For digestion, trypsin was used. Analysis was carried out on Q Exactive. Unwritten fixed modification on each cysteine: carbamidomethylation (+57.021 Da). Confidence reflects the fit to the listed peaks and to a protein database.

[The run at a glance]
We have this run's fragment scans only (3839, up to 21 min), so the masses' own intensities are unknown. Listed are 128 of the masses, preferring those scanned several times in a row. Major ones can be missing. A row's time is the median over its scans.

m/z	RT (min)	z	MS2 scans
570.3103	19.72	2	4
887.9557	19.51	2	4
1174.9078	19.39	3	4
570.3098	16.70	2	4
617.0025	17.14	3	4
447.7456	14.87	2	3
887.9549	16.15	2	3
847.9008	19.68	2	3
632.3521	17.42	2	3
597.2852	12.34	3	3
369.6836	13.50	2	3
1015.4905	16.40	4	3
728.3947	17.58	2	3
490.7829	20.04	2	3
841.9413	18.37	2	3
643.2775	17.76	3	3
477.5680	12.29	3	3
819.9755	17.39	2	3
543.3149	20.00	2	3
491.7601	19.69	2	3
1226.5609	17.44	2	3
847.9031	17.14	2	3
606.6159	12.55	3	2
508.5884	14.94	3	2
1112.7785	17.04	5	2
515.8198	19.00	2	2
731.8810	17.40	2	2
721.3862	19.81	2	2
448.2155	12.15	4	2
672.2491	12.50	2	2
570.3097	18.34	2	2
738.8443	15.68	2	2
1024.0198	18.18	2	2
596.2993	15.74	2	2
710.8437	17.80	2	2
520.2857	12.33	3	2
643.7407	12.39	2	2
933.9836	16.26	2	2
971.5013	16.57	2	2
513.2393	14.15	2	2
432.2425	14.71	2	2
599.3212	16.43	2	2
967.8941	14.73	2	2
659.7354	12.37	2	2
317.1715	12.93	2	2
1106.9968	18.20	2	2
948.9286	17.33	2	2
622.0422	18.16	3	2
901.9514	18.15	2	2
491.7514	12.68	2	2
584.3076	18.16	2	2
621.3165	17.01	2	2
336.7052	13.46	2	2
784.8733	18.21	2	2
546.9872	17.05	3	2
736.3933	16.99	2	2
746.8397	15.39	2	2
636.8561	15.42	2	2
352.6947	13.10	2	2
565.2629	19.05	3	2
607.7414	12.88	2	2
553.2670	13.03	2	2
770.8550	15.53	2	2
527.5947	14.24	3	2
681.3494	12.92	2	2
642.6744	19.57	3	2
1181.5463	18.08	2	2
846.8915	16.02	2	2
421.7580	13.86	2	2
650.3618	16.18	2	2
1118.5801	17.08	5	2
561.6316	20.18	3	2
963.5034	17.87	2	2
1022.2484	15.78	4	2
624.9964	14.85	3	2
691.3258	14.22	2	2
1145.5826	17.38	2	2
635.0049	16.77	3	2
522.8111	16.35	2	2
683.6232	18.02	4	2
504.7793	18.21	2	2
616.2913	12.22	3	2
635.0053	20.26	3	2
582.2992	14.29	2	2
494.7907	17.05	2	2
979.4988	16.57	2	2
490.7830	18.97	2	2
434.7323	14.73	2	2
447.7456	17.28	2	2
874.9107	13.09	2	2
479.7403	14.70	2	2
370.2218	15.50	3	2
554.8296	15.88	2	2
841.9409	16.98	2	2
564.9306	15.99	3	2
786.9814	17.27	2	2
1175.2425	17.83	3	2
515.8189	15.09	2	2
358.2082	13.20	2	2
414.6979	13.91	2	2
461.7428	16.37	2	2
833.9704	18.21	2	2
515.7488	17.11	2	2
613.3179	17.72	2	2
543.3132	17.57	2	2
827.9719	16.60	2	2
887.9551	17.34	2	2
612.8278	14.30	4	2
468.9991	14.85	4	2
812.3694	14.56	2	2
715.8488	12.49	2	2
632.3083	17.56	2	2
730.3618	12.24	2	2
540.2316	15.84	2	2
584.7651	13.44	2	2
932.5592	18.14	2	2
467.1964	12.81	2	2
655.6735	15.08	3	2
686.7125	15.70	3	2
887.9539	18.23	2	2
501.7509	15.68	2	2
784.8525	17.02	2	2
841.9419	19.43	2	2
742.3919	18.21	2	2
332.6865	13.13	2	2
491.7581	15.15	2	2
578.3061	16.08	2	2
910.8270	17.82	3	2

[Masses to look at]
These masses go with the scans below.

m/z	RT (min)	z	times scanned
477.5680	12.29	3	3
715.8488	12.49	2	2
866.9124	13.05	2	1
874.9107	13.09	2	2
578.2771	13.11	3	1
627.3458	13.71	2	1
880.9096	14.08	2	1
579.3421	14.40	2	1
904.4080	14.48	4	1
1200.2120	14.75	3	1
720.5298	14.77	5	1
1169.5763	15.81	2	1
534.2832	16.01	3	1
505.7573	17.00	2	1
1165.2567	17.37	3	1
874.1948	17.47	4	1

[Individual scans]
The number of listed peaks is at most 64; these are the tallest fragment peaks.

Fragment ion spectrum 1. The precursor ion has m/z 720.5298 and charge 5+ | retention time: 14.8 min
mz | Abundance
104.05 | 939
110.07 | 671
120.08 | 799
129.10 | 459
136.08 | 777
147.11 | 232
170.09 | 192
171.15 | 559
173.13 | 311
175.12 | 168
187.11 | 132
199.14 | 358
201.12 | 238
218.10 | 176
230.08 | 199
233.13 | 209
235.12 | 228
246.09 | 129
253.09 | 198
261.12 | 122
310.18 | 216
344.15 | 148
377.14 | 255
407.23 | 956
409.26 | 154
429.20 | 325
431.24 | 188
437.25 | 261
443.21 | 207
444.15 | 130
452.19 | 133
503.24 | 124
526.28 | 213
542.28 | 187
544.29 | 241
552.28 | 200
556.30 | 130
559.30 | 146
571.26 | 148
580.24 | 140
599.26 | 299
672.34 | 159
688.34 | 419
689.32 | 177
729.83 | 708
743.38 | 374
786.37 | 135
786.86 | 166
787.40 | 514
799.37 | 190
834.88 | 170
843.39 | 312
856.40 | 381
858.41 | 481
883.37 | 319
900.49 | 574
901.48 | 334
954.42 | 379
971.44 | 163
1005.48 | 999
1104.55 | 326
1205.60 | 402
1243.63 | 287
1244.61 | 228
Peptide candidates:
- VSIHDSEDAKFNDINMANGN(deam)GYTVFDAQHPYK (0.75)
- VSIHDSEDAKFNDINMAN(deam)GNGYTVFDAQHPYK (0.15)
Labelled peaks, taking the likeliest candidate: 104.05 -> Imm-M, 110.07 -> Imm-H, 120.08 -> Imm-F, 129.10 -> y1-H2O, 136.08 -> Imm-Y, 147.11 -> y1, 173.13 -> SI-CO internal, 187.11 -> b2, 201.12 -> SI internal, 218.10 -> NM-CO internal, 230.08 -> ND internal, 233.13 -> PY-CO internal, 235.12 -> HP internal, 246.09 -> NM internal, 253.09 -> HD internal, 261.12 -> PY internal, 310.18 -> y2, 377.14 -> FND internal, 407.23 -> y3, 409.26 -> a4, 437.25 -> b4, 452.19 -> DAQH internal, 503.24 -> y8^2, 526.28 -> y4-H2O, 544.29 -> y4, 552.28 -> b5, 571.26 -> y15^3, 672.34 -> y5, 729.83 -> b13^2, 743.38 -> y6, 786.37 -> b14^2, 799.37 -> y14^2, 834.88 -> b15-NH3^2, 843.39 -> b15^2, 856.40 -> y15^2, 858.41 -> y7, 883.37 -> b8, 954.42 -> b9, 1005.48 -> y8, 1104.55 -> y9, 1205.60 -> y10

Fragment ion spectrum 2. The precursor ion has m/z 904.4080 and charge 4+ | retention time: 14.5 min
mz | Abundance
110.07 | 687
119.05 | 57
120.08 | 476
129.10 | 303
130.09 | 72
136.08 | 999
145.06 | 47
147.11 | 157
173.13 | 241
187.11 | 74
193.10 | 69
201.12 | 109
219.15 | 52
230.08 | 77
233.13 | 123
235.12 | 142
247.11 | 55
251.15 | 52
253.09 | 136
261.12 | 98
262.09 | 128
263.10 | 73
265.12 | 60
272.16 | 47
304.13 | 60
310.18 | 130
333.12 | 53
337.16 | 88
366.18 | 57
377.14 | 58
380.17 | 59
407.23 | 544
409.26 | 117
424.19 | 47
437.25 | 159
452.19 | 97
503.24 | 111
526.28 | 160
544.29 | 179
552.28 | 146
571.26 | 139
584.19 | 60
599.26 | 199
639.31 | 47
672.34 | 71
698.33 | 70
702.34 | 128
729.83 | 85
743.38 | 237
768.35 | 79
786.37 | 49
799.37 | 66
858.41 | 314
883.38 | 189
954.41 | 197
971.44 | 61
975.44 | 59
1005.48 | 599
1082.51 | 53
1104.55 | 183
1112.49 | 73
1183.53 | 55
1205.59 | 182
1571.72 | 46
Peptide candidates:
- VSIHDSEDAKFNDINM(ox)ANGN(deam)GYTVFDAQHPYK (0.75)
- VSIHDSEDAKFNDINM(ox)AN(deam)GNGYTVFDAQHPYK (0.10)
Labelled peaks, taking the likeliest candidate: 110.07 -> Imm-H, 120.08 -> Imm-F, 129.10 -> y1-H2O, 130.09 -> y1-NH3, 136.08 -> Imm-Y, 147.11 -> y1, 173.13 -> SI-CO internal, 187.11 -> b2, 201.12 -> SI internal, 230.08 -> ND internal, 233.13 -> PY-CO internal, 235.12 -> HP internal, 247.11 -> YT-H2O internal, 251.15 -> IH internal, 253.09 -> HD internal, 261.12 -> PY internal, 262.09 -> NM(ox) internal, 263.10 -> FD internal, 265.12 -> YT internal, 310.18 -> y2, 333.12 -> NM(ox)A internal, 337.16 -> AQH internal, 366.18 -> IHD internal, 377.14 -> FND internal, 407.23 -> y3, 409.26 -> a4, 437.25 -> b4, 452.19 -> DAQH internal, 503.24 -> y8^2, 526.28 -> y4-H2O, 544.29 -> y4, 552.28 -> b5, 571.26 -> y15^3, 639.31 -> b6, 672.34 -> y5, 729.83 -> b13^2, 743.38 -> y6, 768.35 -> b7, 786.37 -> b14^2, 799.37 -> y14^2, 858.41 -> y7, 883.38 -> b8, 954.41 -> b9, 1005.48 -> y8, 1082.51 -> b10, 1104.55 -> y9, 1205.59 -> y10, 1571.72 -> b14

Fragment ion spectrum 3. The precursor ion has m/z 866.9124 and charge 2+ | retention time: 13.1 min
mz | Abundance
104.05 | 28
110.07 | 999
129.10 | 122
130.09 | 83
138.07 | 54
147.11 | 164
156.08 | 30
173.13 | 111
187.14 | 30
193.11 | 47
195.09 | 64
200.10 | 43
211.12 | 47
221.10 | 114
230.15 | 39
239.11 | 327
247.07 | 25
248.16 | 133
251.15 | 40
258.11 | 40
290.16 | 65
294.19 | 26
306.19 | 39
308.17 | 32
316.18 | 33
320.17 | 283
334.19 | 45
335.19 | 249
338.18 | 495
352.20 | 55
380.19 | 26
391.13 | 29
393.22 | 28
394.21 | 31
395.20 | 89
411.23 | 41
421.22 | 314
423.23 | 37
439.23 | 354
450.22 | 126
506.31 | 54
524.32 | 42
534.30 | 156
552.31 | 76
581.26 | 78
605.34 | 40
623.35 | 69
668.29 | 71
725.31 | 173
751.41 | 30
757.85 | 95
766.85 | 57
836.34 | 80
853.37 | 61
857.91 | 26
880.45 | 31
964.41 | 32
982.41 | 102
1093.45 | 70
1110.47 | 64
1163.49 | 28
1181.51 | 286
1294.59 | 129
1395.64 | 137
Peptide candidates:
- SLHTIAQEQGSMDSTK (0.99)
Labelled peaks: 104.05 -> Imm-M, 110.07 -> Imm-H, 129.10 -> y1-H2O, 130.09 -> y1-NH3, 147.11 -> y1, 173.13 -> a2, 200.10 -> AQ internal, 211.12 -> HT-CO internal, 221.10 -> HT-H2O internal, 230.15 -> y2-H2O, 239.11 -> HT internal, 247.07 -> MD internal, 248.16 -> y2, 251.15 -> LH internal, 258.11 -> QE internal, 320.17 -> b3-H2O, 334.19 -> LHT-H2O internal, 335.19 -> y3, 338.18 -> b3, 352.20 -> LHT internal, 391.13 -> GSMD internal, 411.23 -> a4, 421.22 -> b4-H2O, 423.23 -> HTIA internal, 439.23 -> b4, 450.22 -> y4, 524.32 -> a5, 534.30 -> b5-H2O, 552.31 -> b5, 581.26 -> y5, 605.34 -> b6-H2O, 623.35 -> b6, 668.29 -> y6, 725.31 -> y7, 751.41 -> b7, 757.85 -> y14-H2O^2, 766.85 -> y14^2, 836.34 -> y8-NH3, 853.37 -> y8, 857.91 -> p-H2O^2, 880.45 -> b8, 964.41 -> y9-H2O, 982.41 -> y9, 1093.45 -> y10-NH3, 1110.47 -> y10, 1163.49 -> y11-H2O, 1181.51 -> y11, 1294.59 -> y12, 1395.64 -> y13

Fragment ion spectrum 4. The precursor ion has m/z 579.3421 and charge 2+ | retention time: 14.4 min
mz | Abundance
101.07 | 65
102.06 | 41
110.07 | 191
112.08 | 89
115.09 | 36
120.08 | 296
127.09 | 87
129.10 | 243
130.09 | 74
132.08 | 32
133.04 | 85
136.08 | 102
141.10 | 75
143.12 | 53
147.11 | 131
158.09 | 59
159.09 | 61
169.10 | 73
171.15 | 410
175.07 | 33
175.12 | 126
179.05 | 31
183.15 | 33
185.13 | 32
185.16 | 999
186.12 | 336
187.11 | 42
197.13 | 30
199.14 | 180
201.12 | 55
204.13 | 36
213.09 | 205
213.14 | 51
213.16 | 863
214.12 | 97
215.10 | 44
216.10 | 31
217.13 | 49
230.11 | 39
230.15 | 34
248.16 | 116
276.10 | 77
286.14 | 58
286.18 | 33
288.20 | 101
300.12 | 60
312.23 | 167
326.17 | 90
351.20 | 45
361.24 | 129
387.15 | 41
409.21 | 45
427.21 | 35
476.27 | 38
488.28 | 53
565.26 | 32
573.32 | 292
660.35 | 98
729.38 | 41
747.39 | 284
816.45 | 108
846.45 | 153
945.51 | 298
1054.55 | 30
Peptide candidates:
- LVVVSSPDLTK (0.99)
Labelled peaks: 129.10 -> y1-H2O, 130.09 -> y1-NH3, 147.11 -> y1, 169.10 -> VS-H2O internal, 171.15 -> VV-CO internal, 175.07 -> SS internal, 185.16 -> a2, 187.11 -> VS internal, 199.14 -> VV internal, 213.09 -> PD internal, 213.16 -> b2, 230.15 -> y2-H2O, 248.16 -> y2, 286.18 -> VVS internal, 300.12 -> SPD internal, 312.23 -> b3, 326.17 -> PDL internal, 361.24 -> y3, 387.15 -> SSPD internal, 427.21 -> PDLT internal, 476.27 -> y4, 573.32 -> y5, 660.35 -> y6, 729.38 -> y7-H2O, 747.39 -> y7, 846.45 -> y8

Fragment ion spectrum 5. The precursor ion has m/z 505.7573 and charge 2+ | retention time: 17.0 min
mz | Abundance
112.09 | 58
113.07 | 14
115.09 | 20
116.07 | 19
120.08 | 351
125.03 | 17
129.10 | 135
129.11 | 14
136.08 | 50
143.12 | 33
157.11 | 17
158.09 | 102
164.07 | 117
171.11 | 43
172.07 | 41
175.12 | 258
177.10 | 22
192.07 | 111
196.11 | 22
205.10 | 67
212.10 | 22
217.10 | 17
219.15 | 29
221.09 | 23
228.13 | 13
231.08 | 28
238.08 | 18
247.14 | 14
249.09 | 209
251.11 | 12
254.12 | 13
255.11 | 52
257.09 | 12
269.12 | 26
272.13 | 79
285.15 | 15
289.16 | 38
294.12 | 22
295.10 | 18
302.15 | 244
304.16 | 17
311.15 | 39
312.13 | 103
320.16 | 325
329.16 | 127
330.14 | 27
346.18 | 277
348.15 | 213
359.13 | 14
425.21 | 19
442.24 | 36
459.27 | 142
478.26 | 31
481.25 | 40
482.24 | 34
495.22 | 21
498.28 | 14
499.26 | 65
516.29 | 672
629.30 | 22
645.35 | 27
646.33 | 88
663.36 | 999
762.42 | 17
Peptide candidates:
- (fo)-YGVFGLGNR (0.90)
Labelled peaks: 112.09 -> Imm-R-NH3, 120.08 -> Imm-F, 129.11 -> Imm-R, 136.08 -> Imm-Y, 143.12 -> GL-CO internal, 157.11 -> y1-H2O, 158.09 -> y1-NH3, 164.07 -> a1, 171.11 -> GL internal, 172.07 -> GN internal, 175.12 -> y1, 177.10 -> FG-CO internal, 192.07 -> b1, 205.10 -> FG internal, 221.09 -> a2, 228.13 -> GLG internal, 231.08 -> b2-H2O, 249.09 -> b2, 272.13 -> y2-NH3, 285.15 -> LGN internal, 289.16 -> y2, 304.16 -> GVF internal, 320.16 -> a3, 329.16 -> y3-NH3, 330.14 -> b3-H2O, 346.18 -> y3, 348.15 -> b3, 442.24 -> y4-NH3, 459.27 -> y4, 495.22 -> b4, 499.26 -> y5-NH3, 516.29 -> y5, 646.33 -> y6-NH3, 663.36 -> y6, 762.42 -> y7

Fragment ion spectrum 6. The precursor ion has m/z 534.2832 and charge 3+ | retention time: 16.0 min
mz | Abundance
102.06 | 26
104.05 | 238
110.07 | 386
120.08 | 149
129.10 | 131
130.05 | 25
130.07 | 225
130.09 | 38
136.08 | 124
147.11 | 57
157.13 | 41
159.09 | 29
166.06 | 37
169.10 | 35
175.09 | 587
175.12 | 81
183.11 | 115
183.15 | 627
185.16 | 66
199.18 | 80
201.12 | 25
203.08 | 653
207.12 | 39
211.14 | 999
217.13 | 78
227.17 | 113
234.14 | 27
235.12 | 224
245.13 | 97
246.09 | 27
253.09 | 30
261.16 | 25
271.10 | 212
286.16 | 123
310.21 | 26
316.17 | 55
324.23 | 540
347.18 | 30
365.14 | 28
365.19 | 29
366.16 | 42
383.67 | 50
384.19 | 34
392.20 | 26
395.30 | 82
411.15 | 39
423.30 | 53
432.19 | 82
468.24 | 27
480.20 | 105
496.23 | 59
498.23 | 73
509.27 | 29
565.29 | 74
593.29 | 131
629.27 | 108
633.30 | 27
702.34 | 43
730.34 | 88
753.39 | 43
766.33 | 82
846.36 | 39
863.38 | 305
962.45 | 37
Peptide candidates:
- MAIPLLVPHMNLHD (0.99)
Labelled peaks: 104.05 -> Imm-M, 110.07 -> Imm-H, 175.09 -> a2, 203.08 -> b2, 253.09 -> y2-H2O, 271.10 -> y2, 310.21 -> LVP internal, 316.17 -> b3, 324.23 -> IPL internal, 365.19 -> NLH internal, 366.16 -> PHM internal, 383.67 -> y6^2, 384.19 -> y3, 423.30 -> PLLV internal, 432.19 -> y7^2, 480.20 -> PHMN internal, 496.23 -> HMNL internal, 498.23 -> y4, 593.29 -> PHMNL internal, 629.27 -> y5, 730.34 -> PHMNLH internal, 766.33 -> y6, 863.38 -> y7, 962.45 -> y8

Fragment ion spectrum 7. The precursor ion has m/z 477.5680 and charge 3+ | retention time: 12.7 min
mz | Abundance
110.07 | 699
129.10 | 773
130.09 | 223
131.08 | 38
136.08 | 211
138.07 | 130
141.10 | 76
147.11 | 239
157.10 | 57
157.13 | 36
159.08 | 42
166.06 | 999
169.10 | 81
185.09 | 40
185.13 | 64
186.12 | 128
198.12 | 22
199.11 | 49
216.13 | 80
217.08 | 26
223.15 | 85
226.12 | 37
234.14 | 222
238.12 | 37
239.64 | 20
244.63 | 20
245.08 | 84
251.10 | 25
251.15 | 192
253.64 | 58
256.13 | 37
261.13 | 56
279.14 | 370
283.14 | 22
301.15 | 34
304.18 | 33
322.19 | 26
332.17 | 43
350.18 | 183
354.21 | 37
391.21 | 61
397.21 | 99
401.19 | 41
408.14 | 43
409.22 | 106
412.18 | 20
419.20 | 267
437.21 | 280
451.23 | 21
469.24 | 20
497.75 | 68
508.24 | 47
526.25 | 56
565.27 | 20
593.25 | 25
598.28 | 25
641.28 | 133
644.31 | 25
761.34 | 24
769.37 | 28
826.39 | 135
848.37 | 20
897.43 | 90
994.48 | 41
Peptide candidates:
- (fo)-HLASPAGKDEYSK (0.90)
Labelled peaks: 110.07 -> Imm-H, 129.10 -> y1-H2O, 130.09 -> y1-NH3, 131.08 -> AS-CO internal, 136.08 -> Imm-Y, 138.07 -> a1, 141.10 -> PA-CO internal, 147.11 -> y1, 157.10 -> SP-CO internal, 157.13 -> LA-CO internal, 159.08 -> AS internal, 166.06 -> b1, 169.10 -> PA internal, 185.09 -> SP internal, 185.13 -> LA internal, 186.12 -> GK internal, 199.11 -> y3^2, 216.13 -> y2-H2O, 217.08 -> DE-CO internal, 226.12 -> PAG internal, 234.14 -> y2, 238.12 -> ASP-H2O internal, 245.08 -> DE internal, 251.10 -> YS internal, 251.15 -> a2, 256.13 -> ASP internal, 261.13 -> b2-H2O, 279.14 -> b2, 301.15 -> GKD internal, 322.19 -> a3, 332.17 -> b3-H2O, 350.18 -> b3, 354.21 -> PAGK internal, 397.21 -> y3, 408.14 -> DEY internal, 409.22 -> a4, 419.20 -> b4-H2O, 437.21 -> b4, 469.24 -> PAGKD internal, 497.75 -> y9^2, 508.24 -> y4-H2O, 526.25 -> y4, 598.28 -> PAGKDE internal, 641.28 -> y5, 644.31 -> b7-H2O, 769.37 -> y6, 826.39 -> y7, 897.43 -> y8, 994.48 -> y9

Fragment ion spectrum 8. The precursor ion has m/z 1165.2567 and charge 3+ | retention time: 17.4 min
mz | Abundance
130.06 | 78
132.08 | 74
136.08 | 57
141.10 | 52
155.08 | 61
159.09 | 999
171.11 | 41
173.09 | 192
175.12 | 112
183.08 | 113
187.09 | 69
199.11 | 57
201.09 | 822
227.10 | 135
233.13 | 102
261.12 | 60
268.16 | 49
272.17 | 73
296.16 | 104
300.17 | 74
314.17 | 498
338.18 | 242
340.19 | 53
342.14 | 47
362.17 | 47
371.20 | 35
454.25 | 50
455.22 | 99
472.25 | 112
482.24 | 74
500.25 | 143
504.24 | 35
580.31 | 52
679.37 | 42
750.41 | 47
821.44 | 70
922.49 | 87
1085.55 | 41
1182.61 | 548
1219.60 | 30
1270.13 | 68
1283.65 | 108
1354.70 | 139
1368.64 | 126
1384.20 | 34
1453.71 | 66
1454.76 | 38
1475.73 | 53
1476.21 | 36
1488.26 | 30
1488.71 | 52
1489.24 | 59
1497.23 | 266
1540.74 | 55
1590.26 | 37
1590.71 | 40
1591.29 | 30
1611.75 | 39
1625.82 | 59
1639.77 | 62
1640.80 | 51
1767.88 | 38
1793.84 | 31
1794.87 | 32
Peptide candidates:
- EALWPELDTILREEGDTAVATPYTAAVLEYR isolated at M+1 (0.99)
Labelled peaks: 136.08 -> Imm-Y, 159.09 -> Imm-W, 171.11 -> AV internal, 173.09 -> a2, 175.12 -> y1, 183.08 -> b2-H2O, 199.11 -> TP internal, 201.09 -> b2, 227.10 -> PE internal, 233.13 -> PY-CO internal, 261.12 -> PY internal, 272.17 -> LW-CO internal, 296.16 -> b3-H2O, 300.17 -> LW internal, 314.17 -> b3, 338.18 -> y2, 340.19 -> y5^2, 362.17 -> TPY internal, 472.25 -> a4, 482.24 -> b4-H2O, 500.25 -> b4, 504.24 -> PYTAA internal, 580.31 -> y4, 679.37 -> y5, 750.41 -> y6, 821.44 -> y7, 922.49 -> y8, 1085.55 -> y9, 1182.61 -> y10, 1219.60 -> y22^2, 1270.13 -> y23^2, 1283.65 -> y11, 1354.70 -> y12, 1384.20 -> y25^2, 1488.26 -> y27-H2O^2, 1488.71 -> y27-NH3^2, 1497.23 -> y27^2, 1590.26 -> y28^2, 1625.82 -> y15

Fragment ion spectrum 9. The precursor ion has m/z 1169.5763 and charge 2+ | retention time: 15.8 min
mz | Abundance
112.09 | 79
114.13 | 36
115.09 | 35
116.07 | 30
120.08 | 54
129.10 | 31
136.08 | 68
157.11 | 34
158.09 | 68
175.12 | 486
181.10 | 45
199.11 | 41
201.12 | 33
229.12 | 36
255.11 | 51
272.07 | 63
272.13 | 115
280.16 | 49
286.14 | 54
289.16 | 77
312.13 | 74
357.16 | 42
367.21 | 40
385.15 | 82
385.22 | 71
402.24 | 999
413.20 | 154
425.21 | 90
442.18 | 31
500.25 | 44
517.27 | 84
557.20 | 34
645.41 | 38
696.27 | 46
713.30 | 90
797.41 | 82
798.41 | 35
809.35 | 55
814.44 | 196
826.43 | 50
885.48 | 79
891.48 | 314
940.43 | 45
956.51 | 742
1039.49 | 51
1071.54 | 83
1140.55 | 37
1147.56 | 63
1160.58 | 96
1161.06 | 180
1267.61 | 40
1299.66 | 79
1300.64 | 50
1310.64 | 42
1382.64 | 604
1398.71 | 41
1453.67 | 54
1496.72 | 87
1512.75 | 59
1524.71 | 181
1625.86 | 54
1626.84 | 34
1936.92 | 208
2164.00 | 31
Peptide candidates:
- CQ(-nh3)LGDRLNVEVDAAPTVDLNR (0.75)
Labelled peaks: 112.09 -> Imm-R-NH3, 157.11 -> y1-H2O, 158.09 -> y1-NH3, 175.12 -> y1, 181.10 -> PT-H2O internal, 199.11 -> PT internal, 201.12 -> TV internal, 229.12 -> VE internal, 272.07 -> b2, 272.13 -> y2-NH3, 286.14 -> LGD internal, 289.16 -> y2, 357.16 -> a3, 385.15 -> b3, 385.22 -> y3-NH3, 402.24 -> y3, 413.20 -> PTVD internal, 442.18 -> b4, 500.25 -> y4-NH3, 517.27 -> y4, 557.20 -> b5, 696.27 -> b6-NH3, 713.30 -> b6, 797.41 -> y7-NH3, 809.35 -> b7-NH3, 814.44 -> y7, 885.48 -> y8, 891.48 -> y16^2, 940.43 -> b8, 956.51 -> y9, 1039.49 -> b9, 1071.54 -> y10, 1160.58 -> p-H2O^2, 1161.06 -> p-NH3^2, 1267.61 -> b11, 1299.66 -> y12, 1382.64 -> b12, 1398.71 -> y13, 1453.67 -> b13, 1496.72 -> a14, 1512.75 -> y14, 1524.71 -> b14, 1625.86 -> y15, 1936.92 -> b18

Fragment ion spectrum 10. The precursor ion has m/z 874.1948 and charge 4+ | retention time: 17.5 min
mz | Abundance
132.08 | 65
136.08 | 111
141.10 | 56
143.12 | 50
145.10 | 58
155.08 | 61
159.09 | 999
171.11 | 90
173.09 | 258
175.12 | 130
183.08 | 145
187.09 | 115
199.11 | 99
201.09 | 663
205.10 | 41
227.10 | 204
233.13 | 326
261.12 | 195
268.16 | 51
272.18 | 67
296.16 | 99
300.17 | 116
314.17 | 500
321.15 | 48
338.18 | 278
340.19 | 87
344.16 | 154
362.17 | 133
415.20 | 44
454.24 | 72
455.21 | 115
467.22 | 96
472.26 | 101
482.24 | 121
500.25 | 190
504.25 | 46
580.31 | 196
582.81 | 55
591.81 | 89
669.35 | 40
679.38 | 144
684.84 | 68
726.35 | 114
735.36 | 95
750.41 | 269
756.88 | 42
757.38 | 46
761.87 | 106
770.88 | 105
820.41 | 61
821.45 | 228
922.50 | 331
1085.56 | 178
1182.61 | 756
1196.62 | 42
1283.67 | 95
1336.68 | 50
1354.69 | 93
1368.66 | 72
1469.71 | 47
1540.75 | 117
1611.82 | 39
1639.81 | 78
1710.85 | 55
Peptide candidates:
- EALWPELDTILREEGDTAVATPYTAAVLEYR isolated at M+1 (0.99)
Labelled peaks: 136.08 -> Imm-Y, 143.12 -> AV-CO internal, 159.09 -> Imm-W, 171.11 -> AV internal, 173.09 -> a2, 175.12 -> y1, 183.08 -> b2-H2O, 199.11 -> TP internal, 201.09 -> b2, 227.10 -> PE internal, 233.13 -> PY-CO internal, 261.12 -> PY internal, 296.16 -> b3-H2O, 300.17 -> LW internal, 314.17 -> b3, 321.15 -> y2-NH3, 338.18 -> y2, 340.19 -> PEL internal, 344.16 -> TPY-H2O internal, 362.17 -> TPY internal, 455.21 -> PELD internal, 467.22 -> y3, 472.26 -> a4, 482.24 -> b4-H2O, 500.25 -> b4, 504.25 -> PYTAA internal, 580.31 -> y4, 582.81 -> y10-H2O^2, 591.81 -> y10^2, 669.35 -> PELDTI internal, 679.38 -> y5, 750.41 -> y6, 821.45 -> y7, 922.50 -> y8, 1085.56 -> y9, 1182.61 -> y10, 1283.67 -> y11, 1354.69 -> y12

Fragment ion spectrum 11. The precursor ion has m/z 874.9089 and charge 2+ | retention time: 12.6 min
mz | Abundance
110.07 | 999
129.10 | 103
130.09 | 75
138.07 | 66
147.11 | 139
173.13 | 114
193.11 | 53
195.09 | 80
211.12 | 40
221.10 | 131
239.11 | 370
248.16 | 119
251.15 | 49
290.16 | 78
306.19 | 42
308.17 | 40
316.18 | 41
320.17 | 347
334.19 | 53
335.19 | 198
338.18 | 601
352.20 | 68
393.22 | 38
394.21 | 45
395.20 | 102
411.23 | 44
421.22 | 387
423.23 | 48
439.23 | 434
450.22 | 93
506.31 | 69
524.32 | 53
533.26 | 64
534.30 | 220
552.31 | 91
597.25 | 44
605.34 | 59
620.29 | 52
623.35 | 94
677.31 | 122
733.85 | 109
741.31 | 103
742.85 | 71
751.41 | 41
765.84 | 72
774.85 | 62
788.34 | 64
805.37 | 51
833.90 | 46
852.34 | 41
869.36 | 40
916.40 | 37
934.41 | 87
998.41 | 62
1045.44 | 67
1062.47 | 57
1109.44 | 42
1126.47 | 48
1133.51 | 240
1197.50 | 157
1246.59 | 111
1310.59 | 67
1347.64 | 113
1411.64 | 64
Relative to scan 3, this peptide measures about 15.99 Da heavier. The peaks in common include scan 3's b4, b5, b6, b7, y1, y2, y3 and y4. Moved by the same mass: scan 3's y5 to 597.25, y7 to 741.31, y8 to 869.36, y9 to 998.41, y10 to 1126.47.
Peptide candidates:
- SLHTIAQEQGSM(ox)DSTK (0.99)
Labelled peaks: 110.07 -> Imm-H, 129.10 -> y1-H2O, 130.09 -> y1-NH3, 147.11 -> y1, 173.13 -> a2, 211.12 -> HT-CO internal, 221.10 -> HT-H2O internal, 239.11 -> HT internal, 248.16 -> y2, 251.15 -> LH internal, 320.17 -> b3-H2O, 334.19 -> LHT-H2O internal, 335.19 -> y3, 338.18 -> b3, 352.20 -> LHT internal, 411.23 -> a4, 421.22 -> b4-H2O, 423.23 -> HTIA internal, 439.23 -> b4, 450.22 -> y4, 524.32 -> a5, 533.26 -> y5-CH4SO, 534.30 -> b5-H2O, 552.31 -> b5, 597.25 -> y5, 605.34 -> b6-H2O, 620.29 -> y6-CH4SO, 623.35 -> b6, 677.31 -> y7-CH4SO, 741.31 -> y7, 742.85 -> y14-CH4SO^2, 751.41 -> b7, 765.84 -> y14-H2O^2, 774.85 -> y14^2, 805.37 -> y8-CH4SO, 852.34 -> y8-NH3, 869.36 -> y8, 934.41 -> y9-CH4SO, 998.41 -> y9, 1062.47 -> y10-CH4SO, 1109.44 -> y10-NH3, 1126.47 -> y10, 1133.51 -> y11-CH4SO, 1197.50 -> y11, 1246.59 -> y12-CH4SO, 1310.59 -> y12, 1347.64 -> y13-CH4SO, 1411.64 -> y13

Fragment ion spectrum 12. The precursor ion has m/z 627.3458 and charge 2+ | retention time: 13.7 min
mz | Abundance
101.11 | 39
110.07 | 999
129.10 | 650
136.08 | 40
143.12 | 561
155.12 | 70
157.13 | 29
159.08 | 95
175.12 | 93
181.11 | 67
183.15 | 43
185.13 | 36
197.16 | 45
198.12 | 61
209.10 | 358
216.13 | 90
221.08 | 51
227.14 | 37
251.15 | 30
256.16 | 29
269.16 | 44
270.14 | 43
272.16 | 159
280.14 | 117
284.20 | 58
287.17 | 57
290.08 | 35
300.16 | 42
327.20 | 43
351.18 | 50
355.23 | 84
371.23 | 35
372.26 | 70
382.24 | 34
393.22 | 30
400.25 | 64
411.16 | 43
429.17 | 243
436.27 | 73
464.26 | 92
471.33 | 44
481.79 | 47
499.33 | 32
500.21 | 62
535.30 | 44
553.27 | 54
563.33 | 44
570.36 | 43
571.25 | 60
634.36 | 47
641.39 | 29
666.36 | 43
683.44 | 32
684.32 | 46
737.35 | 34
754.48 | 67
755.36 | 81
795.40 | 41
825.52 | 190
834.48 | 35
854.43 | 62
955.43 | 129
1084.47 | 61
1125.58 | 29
Peptide candidates:
- KSALVALAAHASD (0.99)
Labelled peaks: 101.11 -> a1, 110.07 -> Imm-H, 157.13 -> AL-CO internal, 159.08 -> SA internal, 181.11 -> AH-CO internal, 185.13 -> AL internal, 198.12 -> b2-H2O, 209.10 -> AH internal, 216.13 -> b2, 221.08 -> y2, 256.16 -> ALA internal, 269.16 -> b3-H2O, 270.14 -> b3-NH3, 272.16 -> SAL internal, 280.14 -> AAH internal, 284.20 -> ALV internal, 287.17 -> b3, 327.20 -> ALAA internal, 351.18 -> AAHA internal, 355.23 -> ALVA internal, 371.23 -> SALV internal, 372.26 -> a4, 382.24 -> b4-H2O, 393.22 -> LAAH internal, 400.25 -> b4, 411.16 -> y4-H2O, 429.17 -> y4, 471.33 -> a5, 481.79 -> b10^2, 499.33 -> b5, 500.21 -> y5, 570.36 -> b6, 571.25 -> y6, 683.44 -> b7, 684.32 -> y7, 737.35 -> y8-H2O, 754.48 -> b8, 755.36 -> y8, 825.52 -> b9, 854.43 -> y9, 1125.58 -> y12

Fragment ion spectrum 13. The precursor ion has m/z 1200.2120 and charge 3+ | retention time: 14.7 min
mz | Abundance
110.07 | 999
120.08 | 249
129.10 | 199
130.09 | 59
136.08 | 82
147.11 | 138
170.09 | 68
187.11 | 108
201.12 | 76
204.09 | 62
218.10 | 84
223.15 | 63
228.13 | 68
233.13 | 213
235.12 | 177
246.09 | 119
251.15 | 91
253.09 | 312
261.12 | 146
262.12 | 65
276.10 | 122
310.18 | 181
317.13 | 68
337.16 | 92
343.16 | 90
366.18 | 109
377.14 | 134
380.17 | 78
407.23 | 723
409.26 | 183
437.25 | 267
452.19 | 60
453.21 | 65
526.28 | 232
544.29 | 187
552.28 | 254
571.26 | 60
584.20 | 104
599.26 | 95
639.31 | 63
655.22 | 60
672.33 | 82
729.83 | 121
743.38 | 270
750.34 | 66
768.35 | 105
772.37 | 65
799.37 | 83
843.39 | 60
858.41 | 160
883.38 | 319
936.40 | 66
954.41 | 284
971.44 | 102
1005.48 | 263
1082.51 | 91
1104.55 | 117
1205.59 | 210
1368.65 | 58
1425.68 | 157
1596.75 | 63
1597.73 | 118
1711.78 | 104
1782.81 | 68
Peptide candidates:
- VSIHDSEDAKFNDINMANGN(deam)GYTVFDAQHPYK (0.85)
- VSIHDSEDAKFNDINMAN(deam)GNGYTVFDAQHPYK (0.05)
Labelled peaks, taking the likeliest candidate: 110.07 -> Imm-H, 120.08 -> Imm-F, 129.10 -> y1-H2O, 130.09 -> y1-NH3, 136.08 -> Imm-Y, 147.11 -> y1, 187.11 -> b2, 201.12 -> SI internal, 218.10 -> NM-CO internal, 223.15 -> IH-CO internal, 228.13 -> IN internal, 233.13 -> PY-CO internal, 235.12 -> HP internal, 246.09 -> NM internal, 251.15 -> IH internal, 253.09 -> HD internal, 261.12 -> PY internal, 262.12 -> FN internal, 310.18 -> y2, 317.13 -> NMA internal, 337.16 -> AQH internal, 343.16 -> NDI internal, 366.18 -> IHD internal, 377.14 -> FND internal, 407.23 -> y3, 409.26 -> a4, 437.25 -> b4, 452.19 -> DAQH internal, 453.21 -> SIHD internal, 526.28 -> y4-H2O, 544.29 -> y4, 552.28 -> b5, 639.31 -> b6, 729.83 -> b13^2, 743.38 -> y6, 750.34 -> b7-H2O, 768.35 -> b7, 799.37 -> y14^2, 843.39 -> b15^2, 858.41 -> y7, 883.38 -> b8, 936.40 -> b9-H2O, 954.41 -> b9, 1005.48 -> y8, 1082.51 -> b10, 1104.55 -> y9, 1205.59 -> y10, 1368.65 -> y11, 1425.68 -> y12, 1597.73 -> y14, 1711.78 -> y15, 1782.81 -> y16

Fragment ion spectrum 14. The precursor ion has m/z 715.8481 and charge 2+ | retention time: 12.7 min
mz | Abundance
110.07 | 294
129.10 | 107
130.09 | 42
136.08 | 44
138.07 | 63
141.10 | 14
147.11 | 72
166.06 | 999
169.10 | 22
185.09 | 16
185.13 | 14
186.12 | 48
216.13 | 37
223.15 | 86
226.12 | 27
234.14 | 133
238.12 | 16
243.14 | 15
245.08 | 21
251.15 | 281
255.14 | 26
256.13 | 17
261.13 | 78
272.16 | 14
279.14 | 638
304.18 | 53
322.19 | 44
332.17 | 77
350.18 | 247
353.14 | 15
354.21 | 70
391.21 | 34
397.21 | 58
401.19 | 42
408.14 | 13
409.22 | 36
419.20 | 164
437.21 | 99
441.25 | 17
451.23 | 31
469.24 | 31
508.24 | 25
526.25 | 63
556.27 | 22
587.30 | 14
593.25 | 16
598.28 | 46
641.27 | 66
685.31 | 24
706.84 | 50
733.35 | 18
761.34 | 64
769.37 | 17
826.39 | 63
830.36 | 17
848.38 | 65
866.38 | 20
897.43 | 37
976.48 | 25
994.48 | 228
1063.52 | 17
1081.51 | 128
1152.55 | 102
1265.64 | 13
Same neutral mass as scan 7, in a different charge state and at about the same time. Shared peaks include that scan's y2, y3, y4, y5, y6, y7, y8 and y9.
Peptide candidates:
- (fo)-HLASPAGKDEYSK (0.90)
Labelled peaks: 110.07 -> Imm-H, 129.10 -> y1-H2O, 130.09 -> y1-NH3, 136.08 -> Imm-Y, 138.07 -> a1, 141.10 -> PA-CO internal, 147.11 -> y1, 166.06 -> b1, 169.10 -> PA internal, 185.09 -> SP internal, 185.13 -> LA internal, 186.12 -> GK internal, 216.13 -> y2-H2O, 226.12 -> PAG internal, 234.14 -> y2, 238.12 -> ASP-H2O internal, 245.08 -> DE internal, 251.15 -> a2, 256.13 -> ASP internal, 261.13 -> b2-H2O, 272.16 -> LAS internal, 279.14 -> b2, 322.19 -> a3, 332.17 -> b3-H2O, 350.18 -> b3, 354.21 -> PAGK internal, 397.21 -> y3, 408.14 -> DEY internal, 409.22 -> a4, 419.20 -> b4-H2O, 437.21 -> b4, 469.24 -> PAGKD internal, 508.24 -> y4-H2O, 526.25 -> y4, 598.28 -> PAGKDE internal, 641.27 -> y5, 706.84 -> p-H2O^2, 769.37 -> y6, 826.39 -> y7, 897.43 -> y8, 976.48 -> y9-H2O, 994.48 -> y9, 1081.51 -> y10, 1152.55 -> y11, 1265.64 -> y12

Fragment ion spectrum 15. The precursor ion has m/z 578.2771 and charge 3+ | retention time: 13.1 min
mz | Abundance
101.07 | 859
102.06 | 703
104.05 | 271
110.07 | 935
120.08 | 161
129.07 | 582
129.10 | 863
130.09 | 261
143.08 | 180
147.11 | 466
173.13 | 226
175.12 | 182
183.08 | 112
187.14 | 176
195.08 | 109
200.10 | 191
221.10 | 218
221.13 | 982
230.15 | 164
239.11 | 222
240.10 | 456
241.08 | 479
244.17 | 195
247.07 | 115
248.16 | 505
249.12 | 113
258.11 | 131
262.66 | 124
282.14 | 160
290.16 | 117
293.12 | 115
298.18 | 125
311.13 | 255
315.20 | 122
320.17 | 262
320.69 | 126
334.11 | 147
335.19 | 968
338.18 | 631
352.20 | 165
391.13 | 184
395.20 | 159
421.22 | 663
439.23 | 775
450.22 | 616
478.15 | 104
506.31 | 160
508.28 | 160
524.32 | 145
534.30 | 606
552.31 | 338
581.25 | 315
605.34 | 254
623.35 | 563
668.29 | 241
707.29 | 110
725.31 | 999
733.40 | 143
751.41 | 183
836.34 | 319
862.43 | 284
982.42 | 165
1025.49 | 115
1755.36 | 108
The same neutral mass as scan 3, at another charge and at about the same time. Recurring here: scan 3's y1, y2, y3, y4, y5, y6, y7 and y9.
Peptide candidates:
- SLHTIAQEQGSMDSTK (0.99)
Labelled peaks: 101.07 -> Imm-Q, 102.06 -> Imm-E, 104.05 -> Imm-M, 110.07 -> Imm-H, 129.10 -> y1-H2O, 130.09 -> y1-NH3, 147.11 -> y1, 173.13 -> a2, 200.10 -> AQ internal, 221.10 -> HT-H2O internal, 230.15 -> y2-H2O, 239.11 -> HT internal, 240.10 -> QE-H2O internal, 247.07 -> MD internal, 248.16 -> y2, 258.11 -> QE internal, 320.17 -> b3-H2O, 334.11 -> SMD internal, 335.19 -> y3, 338.18 -> b3, 352.20 -> LHT internal, 391.13 -> GSMD internal, 421.22 -> b4-H2O, 439.23 -> b4, 450.22 -> y4, 524.32 -> a5, 534.30 -> b5-H2O, 552.31 -> b5, 581.25 -> y5, 605.34 -> b6-H2O, 623.35 -> b6, 668.29 -> y6, 725.31 -> y7, 733.40 -> b7-H2O, 751.41 -> b7, 836.34 -> y8-NH3, 982.42 -> y9

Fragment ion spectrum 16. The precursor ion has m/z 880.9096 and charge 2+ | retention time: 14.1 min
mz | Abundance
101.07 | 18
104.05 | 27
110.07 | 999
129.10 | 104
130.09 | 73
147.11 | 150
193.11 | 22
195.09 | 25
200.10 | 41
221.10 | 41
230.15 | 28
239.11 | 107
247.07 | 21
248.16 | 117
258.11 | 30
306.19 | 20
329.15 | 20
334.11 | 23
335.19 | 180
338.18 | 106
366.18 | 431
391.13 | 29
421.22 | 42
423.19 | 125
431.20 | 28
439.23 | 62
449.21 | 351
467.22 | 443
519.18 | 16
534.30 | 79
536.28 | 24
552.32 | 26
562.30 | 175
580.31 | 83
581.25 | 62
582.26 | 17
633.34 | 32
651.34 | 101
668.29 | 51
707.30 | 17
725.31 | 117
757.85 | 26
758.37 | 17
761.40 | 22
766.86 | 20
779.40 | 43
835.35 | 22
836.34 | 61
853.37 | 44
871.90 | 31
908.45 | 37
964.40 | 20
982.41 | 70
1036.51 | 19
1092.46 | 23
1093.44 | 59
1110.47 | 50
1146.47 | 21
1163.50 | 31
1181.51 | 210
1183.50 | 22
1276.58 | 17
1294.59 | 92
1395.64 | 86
Compared with scan 3, the neutral mass is about 27.99 Da heavier. Recurring here: that scan's y7, y8, y9, y10, y11, y12, y13 and y14^2. Shifted by that mass: scan 3's b3 to 366.18, b4 to 467.22, b5 to 580.31, b6 to 651.34, b7 to 779.40.
Peptide candidates:
- (fo)-SLHTIAQEQGSMDSTK (0.90)
Labelled peaks: 101.07 -> Imm-Q, 104.05 -> Imm-M, 110.07 -> Imm-H, 129.10 -> y1-H2O, 130.09 -> y1-NH3, 147.11 -> y1, 200.10 -> AQ internal, 221.10 -> HT-H2O internal, 230.15 -> y2-H2O, 239.11 -> HT internal, 247.07 -> MD internal, 248.16 -> y2, 258.11 -> QE internal, 329.15 -> AQE internal, 334.11 -> SMD internal, 335.19 -> y3, 338.18 -> a3, 366.18 -> b3, 391.13 -> GSMD internal, 439.23 -> a4, 449.21 -> b4-H2O, 467.22 -> b4, 552.32 -> a5, 562.30 -> b5-H2O, 580.31 -> b5, 582.26 -> b11-NH3^2, 633.34 -> b6-H2O, 651.34 -> b6, 668.29 -> y6, 707.30 -> y7-H2O, 725.31 -> y7, 757.85 -> y14-H2O^2, 761.40 -> b7-H2O, 766.86 -> y14^2, 779.40 -> b7, 836.34 -> y8-NH3, 853.37 -> y8, 871.90 -> p-H2O^2, 908.45 -> b8, 964.40 -> y9-H2O, 982.41 -> y9, 1036.51 -> b9, 1092.46 -> y10-H2O, 1093.44 -> y10-NH3, 1110.47 -> y10, 1163.50 -> y11-H2O, 1181.51 -> y11, 1276.58 -> y12-H2O, 1294.59 -> y12, 1395.64 -> y13

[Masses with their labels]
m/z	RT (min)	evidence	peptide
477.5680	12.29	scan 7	(fo)-HLASPAGKDEYSK
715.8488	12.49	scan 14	(fo)-HLASPAGKDEYSK
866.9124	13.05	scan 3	SLHTIAQEQGSMDSTK
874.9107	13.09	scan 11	SLHTIAQEQGSM(ox)DSTK
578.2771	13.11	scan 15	SLHTIAQEQGSMDSTK
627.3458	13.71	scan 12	KSALVALAAHASD
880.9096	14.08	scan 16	(fo)-SLHTIAQEQGSMDSTK
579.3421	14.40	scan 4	LVVVSSPDLTK
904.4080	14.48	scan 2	VSIHDSEDAKFNDINM(ox)ANGN(deam)GYTVFDAQHPYK (uncertain)
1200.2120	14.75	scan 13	VSIHDSEDAKFNDINMANGN(deam)GYTVFDAQHPYK
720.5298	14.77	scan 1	VSIHDSEDAKFNDINMANGN(deam)GYTVFDAQHPYK (uncertain)
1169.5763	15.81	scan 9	CQ(-nh3)LGDRLNVEVDAAPTVDLNR (uncertain)
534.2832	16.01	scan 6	MAIPLLVPHMNLHD
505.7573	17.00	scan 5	(fo)-YGVFGLGNR
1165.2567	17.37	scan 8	EALWPELDTILREEGDTAVATPYTAAVLEYR isolated at M+1
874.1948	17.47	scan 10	EALWPELDTILREEGDTAVATPYTAAVLEYR isolated at M+1